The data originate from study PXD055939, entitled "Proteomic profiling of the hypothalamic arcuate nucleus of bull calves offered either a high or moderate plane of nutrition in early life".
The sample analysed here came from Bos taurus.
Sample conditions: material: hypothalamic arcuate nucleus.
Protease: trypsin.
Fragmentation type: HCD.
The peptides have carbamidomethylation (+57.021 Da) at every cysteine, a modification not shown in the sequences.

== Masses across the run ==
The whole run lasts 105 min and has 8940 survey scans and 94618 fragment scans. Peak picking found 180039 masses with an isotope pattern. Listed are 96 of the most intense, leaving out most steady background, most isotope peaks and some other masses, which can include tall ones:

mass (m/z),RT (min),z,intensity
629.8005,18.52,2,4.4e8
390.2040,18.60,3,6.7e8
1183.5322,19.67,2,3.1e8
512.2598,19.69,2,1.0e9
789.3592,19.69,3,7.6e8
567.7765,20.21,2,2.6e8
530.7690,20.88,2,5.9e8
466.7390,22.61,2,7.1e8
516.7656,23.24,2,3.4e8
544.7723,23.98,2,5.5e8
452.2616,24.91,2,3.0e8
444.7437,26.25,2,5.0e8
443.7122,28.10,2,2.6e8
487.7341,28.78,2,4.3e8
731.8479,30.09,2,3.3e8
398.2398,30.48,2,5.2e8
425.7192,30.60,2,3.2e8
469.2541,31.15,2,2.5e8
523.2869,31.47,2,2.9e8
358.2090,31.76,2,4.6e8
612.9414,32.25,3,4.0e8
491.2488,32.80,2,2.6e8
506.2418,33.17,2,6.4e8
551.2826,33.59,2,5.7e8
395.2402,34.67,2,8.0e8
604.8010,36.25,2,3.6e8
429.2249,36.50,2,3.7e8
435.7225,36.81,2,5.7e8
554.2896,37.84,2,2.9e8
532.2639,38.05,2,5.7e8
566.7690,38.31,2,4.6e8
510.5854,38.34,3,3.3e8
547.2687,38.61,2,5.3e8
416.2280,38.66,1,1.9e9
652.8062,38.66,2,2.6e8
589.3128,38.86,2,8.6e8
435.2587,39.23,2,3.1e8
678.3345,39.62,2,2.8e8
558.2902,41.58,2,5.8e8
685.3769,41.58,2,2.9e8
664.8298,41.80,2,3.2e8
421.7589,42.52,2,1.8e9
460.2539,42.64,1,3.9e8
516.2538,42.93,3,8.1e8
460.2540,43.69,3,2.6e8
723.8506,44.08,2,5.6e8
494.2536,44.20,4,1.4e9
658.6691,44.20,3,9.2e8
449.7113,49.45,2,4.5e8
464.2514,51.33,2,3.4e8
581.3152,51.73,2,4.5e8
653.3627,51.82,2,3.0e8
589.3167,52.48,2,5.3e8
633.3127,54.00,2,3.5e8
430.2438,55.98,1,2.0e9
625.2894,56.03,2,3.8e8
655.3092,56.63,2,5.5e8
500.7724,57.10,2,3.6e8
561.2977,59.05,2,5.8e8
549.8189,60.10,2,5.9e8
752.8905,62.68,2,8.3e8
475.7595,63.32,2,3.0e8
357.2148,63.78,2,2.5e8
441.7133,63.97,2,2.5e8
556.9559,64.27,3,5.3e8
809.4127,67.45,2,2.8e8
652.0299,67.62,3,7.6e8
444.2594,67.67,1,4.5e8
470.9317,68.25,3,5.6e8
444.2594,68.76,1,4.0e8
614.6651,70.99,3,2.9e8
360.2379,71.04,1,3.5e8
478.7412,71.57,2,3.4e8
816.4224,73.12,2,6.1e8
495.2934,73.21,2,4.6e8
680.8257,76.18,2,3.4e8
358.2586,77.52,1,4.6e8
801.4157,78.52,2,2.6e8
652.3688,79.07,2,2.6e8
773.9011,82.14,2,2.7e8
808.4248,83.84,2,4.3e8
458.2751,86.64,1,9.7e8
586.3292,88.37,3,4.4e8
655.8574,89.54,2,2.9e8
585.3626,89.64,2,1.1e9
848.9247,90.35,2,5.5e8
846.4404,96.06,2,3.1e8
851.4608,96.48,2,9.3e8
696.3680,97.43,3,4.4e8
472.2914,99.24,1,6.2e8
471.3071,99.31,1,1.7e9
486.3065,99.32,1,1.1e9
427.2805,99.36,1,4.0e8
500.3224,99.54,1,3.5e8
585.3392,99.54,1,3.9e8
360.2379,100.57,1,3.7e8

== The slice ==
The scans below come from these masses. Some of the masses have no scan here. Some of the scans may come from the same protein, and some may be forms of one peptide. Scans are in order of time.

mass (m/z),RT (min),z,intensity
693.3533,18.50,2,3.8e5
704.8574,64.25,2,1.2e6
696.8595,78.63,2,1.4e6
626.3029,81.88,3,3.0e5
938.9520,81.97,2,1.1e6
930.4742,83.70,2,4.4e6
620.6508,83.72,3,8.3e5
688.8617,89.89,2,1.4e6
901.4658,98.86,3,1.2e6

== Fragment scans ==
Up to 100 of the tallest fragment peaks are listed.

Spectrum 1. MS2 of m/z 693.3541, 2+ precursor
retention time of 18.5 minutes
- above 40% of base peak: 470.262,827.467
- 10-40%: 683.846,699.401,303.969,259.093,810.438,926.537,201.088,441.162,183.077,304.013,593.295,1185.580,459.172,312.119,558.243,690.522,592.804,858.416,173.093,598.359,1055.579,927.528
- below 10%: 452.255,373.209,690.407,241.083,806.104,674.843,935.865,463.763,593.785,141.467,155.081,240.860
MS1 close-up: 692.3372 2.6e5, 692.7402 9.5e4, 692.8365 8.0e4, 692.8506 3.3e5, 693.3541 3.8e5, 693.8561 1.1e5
ID: EAEEVQTKPPEK isolated at M+1
Confidence: 0.99
Runners-up: n/a
From: Artiodactyl-specific sub-telomeric protein (LOC508098, B3VNC2)
Assignments:
470.262 y4
827.467 y7
683.846 prec-H2O^2+
699.401 y6
259.093 int EE
810.438 y7-NH3
926.537 y8
201.088 b2
441.162 b4-H2O
183.077 b2-H2O
459.172 b4
312.119 b3-H2O
558.243 b5
592.804 y10^2+
173.093 a2
598.359 y5
1055.579 y9
452.255 y4-H2O
373.209 y3
241.083 int EE-H2O
463.763 y8^2+

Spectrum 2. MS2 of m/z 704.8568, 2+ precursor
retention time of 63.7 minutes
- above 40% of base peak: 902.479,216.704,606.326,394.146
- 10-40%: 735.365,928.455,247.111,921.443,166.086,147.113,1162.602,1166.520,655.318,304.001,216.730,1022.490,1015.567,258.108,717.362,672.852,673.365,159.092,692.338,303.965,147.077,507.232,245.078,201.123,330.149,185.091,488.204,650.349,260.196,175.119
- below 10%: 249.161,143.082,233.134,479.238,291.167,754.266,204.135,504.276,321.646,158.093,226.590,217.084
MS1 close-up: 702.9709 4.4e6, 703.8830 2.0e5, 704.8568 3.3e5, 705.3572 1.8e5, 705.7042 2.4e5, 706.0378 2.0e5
ID: VM(ox)M(ox)LPLSTIEDK
Confidence: 0.99
Runners-up: n/a
From: Artiodactyl-specific sub-telomeric protein (LOC508098, B3VNC2)
Assignments:
902.479 y8
394.146 b3
247.111 b2
147.113 y1
1162.602 y10
655.318 y11^2+
1015.567 y9
717.362 b6
672.852 prec-CH4SO^2+
692.338 y6
507.232 b4
330.149 b3-CH4SO
479.238 a4
504.276 y4
Looks chimeric with: AADETWEPFASGK [z=2] - b2 143.082, y2 204.135, b3 258.108, y3 291.167, y6 606.326, y7 735.365, y8 921.443, y9 1022.490

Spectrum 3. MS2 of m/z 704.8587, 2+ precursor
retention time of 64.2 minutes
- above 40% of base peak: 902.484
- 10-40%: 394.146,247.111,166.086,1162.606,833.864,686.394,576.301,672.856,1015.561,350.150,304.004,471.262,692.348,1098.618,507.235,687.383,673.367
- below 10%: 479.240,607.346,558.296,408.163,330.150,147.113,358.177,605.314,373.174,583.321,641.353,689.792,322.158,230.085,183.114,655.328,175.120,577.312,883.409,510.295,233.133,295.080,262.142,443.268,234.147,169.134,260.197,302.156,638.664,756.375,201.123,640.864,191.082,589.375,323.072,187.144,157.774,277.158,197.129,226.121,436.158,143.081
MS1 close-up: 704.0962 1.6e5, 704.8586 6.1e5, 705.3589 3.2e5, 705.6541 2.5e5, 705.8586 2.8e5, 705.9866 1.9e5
The same precursor as scan 2. Recurring here: scan 2's b3, b4, y1, y6, y8, y9, y10 and y11^2+.
ID: VM(ox)M(ox)LPLSTIEDK
Confidence: 0.99
Runners-up: n/a
From: Artiodactyl-specific sub-telomeric protein (LOC508098, B3VNC2)
Assignments:
902.484 y8
394.146 b3
247.111 b2
1162.606 y10
672.856 prec-CH4SO^2+
1015.561 y9
471.262 int M(ox)LPL
692.348 y6
507.235 b4
479.240 a4
408.163 int M(ox)M(ox)L
330.150 b3-CH4SO
147.113 y1
605.314 y5
373.174 y3-H2O
641.353 int PLSTIE
183.114 b2-CH4SO
655.328 y11^2+
295.080 int M(ox)M(ox)
262.142 y2
201.123 int LS

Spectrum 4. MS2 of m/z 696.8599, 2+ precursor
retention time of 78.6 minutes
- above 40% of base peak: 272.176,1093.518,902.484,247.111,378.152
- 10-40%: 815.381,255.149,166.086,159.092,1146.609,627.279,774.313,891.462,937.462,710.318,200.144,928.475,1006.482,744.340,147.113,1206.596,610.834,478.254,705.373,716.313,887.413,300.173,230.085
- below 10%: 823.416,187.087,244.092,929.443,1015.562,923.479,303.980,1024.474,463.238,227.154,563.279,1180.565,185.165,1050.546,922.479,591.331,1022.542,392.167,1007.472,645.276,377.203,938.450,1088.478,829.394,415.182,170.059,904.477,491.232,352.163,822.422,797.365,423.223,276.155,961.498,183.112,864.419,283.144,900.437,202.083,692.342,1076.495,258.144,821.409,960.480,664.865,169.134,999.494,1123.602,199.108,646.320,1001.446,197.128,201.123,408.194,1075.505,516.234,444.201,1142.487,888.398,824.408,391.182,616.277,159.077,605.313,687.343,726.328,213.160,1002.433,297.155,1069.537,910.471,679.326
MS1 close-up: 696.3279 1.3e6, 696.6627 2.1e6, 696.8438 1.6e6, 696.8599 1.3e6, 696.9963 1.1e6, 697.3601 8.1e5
Against scan 2, the neutral mass is about 15.99 Da lighter. Shared peaks include that scan's b2, y1, y6, y8 and y9. Moved by the same mass: scan 2's b3 to 378.152, b4 to 491.232, y10 to 1146.609.
ID: VM(ox)MLPLSTIEDK
Confidence: 0.90
Runners-up: VM(ox)MLPLSTIDEK (prob. 0.05)
The peaks leave doubt about the order of one residue pair.
From: Artiodactyl-specific sub-telomeric protein (LOC508098, B3VNC2)
Assignments for the leading candidate:
902.484 y8
247.111 b2
378.152 b3
1146.609 y10
147.113 y1
1015.562 y9
463.238 a4
491.232 b4
183.112 b2-CH4SO
692.342 y6
391.182 y3
605.313 y5
Looks chimeric with: WISDWNLTTEK [z=2] - y2 276.155, b2 300.173, y3 377.203, y5 591.331, y6 705.373, y7 891.462, y8 1006.482, y9 1093.518, y10 1206.596

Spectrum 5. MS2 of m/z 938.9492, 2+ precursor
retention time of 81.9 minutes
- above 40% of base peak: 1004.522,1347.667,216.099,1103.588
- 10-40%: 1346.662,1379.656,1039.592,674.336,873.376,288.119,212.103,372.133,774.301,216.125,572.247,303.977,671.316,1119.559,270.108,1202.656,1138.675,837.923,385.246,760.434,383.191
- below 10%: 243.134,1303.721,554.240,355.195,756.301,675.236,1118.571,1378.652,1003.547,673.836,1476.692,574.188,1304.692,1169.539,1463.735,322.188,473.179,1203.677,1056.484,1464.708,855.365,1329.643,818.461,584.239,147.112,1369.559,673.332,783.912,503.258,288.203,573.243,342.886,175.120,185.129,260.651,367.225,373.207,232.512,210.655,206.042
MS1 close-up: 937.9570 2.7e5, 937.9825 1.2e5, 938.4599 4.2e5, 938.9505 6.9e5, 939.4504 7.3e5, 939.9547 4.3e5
ID: SDPNCTVVPM(ox)PVLEFR
Confidence: 0.99
Runners-up: n/a
From: Artiodactyl-specific sub-telomeric protein (LOC508098, B3VNC2)
Assignments:
1004.522 y8
1103.588 y9
1039.592 y9-CH4SO
873.376 b8
372.133 int PNC
774.301 b7
572.247 int PNCTV
671.316 int PNCTVV
1202.656 y10
837.923 y14^2+
760.434 y6
1303.721 y11
756.301 b7-H2O
675.236 b6
574.188 b5
1463.735 y12
322.188 y2
473.179 int PNCT
855.365 b8-H2O
175.120 y1

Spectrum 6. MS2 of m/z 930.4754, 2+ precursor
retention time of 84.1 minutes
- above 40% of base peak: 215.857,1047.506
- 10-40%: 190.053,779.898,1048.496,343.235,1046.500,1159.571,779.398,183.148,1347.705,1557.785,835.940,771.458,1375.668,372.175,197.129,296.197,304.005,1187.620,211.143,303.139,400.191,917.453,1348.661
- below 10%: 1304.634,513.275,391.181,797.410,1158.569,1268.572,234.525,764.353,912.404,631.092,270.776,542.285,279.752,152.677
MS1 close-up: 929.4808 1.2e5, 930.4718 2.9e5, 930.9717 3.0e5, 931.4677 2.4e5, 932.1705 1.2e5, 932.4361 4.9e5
ID: (ac)-M(ox)LPLSTIESQETEPVK
Confidence: 0.90
Runners-up: n/a
From: Artiodactyl-specific sub-telomeric protein (LOC508098, B3VNC2)
Assignments:
190.053 b1
779.898 y14^2+ iso1
343.235 y3
1046.500 y9
1159.571 y10
779.398 y14^2+
1557.785 y14
835.940 y15^2+
303.139 b2
400.191 b3
917.453 y8
513.275 b4
1158.569 b10

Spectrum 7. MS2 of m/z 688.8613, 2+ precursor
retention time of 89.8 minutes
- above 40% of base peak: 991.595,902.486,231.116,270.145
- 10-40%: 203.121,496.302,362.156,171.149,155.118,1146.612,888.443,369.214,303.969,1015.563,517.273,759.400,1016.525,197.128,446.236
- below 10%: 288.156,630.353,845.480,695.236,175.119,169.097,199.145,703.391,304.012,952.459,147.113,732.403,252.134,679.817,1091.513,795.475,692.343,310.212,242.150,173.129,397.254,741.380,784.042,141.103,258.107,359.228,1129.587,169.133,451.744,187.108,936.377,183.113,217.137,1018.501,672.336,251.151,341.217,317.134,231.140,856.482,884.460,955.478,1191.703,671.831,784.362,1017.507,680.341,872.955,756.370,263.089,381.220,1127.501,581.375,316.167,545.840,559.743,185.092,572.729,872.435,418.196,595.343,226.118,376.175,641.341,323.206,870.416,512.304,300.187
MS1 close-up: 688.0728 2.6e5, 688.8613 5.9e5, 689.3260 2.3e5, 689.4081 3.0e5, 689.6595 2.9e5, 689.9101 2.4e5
Against scan 4, this peptide measures about 16.00 Da lighter. The peaks in common include scan 4's y1, y6, y8, y9 and y10. Shifted by that mass: that scan's b2 to 231.116, b3 to 362.156.
ID: VMMLPLSTIEDK
Confidence: 0.90
Runners-up: n/a
From: Artiodactyl-specific sub-telomeric protein (LOC508098, B3VNC2)
Assignments:
902.486 y8
231.116 b2
203.121 a2
362.156 b3
1146.612 y10
1015.563 y9
147.113 y1
692.343 y6
1129.587 y10-NH3
451.744 y8^2+
884.460 y8-H2O
680.341 prec-NH3^2+
512.304 int PLSTI

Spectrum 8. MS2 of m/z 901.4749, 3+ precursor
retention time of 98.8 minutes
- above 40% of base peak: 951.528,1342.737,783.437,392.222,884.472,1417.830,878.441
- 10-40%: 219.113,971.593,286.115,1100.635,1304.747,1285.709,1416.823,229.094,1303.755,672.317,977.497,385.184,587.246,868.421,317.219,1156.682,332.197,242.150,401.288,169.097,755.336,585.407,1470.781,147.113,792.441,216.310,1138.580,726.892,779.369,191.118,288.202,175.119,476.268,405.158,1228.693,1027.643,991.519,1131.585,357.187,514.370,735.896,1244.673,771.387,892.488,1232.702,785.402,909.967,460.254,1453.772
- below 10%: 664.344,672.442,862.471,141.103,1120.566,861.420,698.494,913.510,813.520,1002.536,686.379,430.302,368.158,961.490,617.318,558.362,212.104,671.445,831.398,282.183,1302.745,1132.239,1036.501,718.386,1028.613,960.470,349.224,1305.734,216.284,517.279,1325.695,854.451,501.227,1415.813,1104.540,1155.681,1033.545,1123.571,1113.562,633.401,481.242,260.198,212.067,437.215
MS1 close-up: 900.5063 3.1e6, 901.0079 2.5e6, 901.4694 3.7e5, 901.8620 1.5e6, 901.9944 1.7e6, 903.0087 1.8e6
ID: VLPFCPAVPWTSDPALPAPPGQAVSK
Confidence: 0.90
Runners-up: n/a
From: Artiodactyl-specific sub-telomeric protein (LOC508098, B3VNC2)
Assignments:
951.528 y10
783.437 y8
392.222 y8^2+
884.472 b8
672.317 int PFCPAV
587.246 int PWTSD
147.113 y1
476.268 y10^2+
405.158 int PFC
1232.702 y13
785.402 b7
909.967 y18^2+
686.379 y7
617.318 b5
282.183 int PAL
1123.571 y22^2+

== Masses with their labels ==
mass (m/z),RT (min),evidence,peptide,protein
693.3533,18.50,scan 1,EAEEVQTKPPEK isolated at M+1,Artiodactyl-specific sub-telomeric protein (B3VNC2)
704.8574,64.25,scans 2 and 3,VM(ox)M(ox)LPLSTIEDK,Artiodactyl-specific sub-telomeric protein (B3VNC2)
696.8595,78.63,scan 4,VM(ox)MLPLSTIEDK,Artiodactyl-specific sub-telomeric protein (B3VNC2)
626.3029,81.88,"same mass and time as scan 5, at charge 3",SDPNCTVVPM(ox)PVLEFR,Artiodactyl-specific sub-telomeric protein (B3VNC2)
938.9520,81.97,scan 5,SDPNCTVVPM(ox)PVLEFR,Artiodactyl-specific sub-telomeric protein (B3VNC2)
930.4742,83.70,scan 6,(ac)-M(ox)LPLSTIESQETEPVK,Artiodactyl-specific sub-telomeric protein (B3VNC2)
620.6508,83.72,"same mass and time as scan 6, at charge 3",(ac)-M(ox)LPLSTIESQETEPVK,Artiodactyl-specific sub-telomeric protein (B3VNC2)
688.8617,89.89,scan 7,VMMLPLSTIEDK,Artiodactyl-specific sub-telomeric protein (B3VNC2)
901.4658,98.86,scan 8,VLPFCPAVPWTSDPALPAPPGQAVSK,Artiodactyl-specific sub-telomeric protein (B3VNC2)

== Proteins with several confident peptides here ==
- Scans 1, 2, 3, 4, 5, 6, 7 and 8: 5 peptides of Artiodactyl-specific sub-telomeric protein (LOC508098, B3VNC2). These scans cover residues 1-16, 48-73, 110-133 and 202-217 of its 235 residues.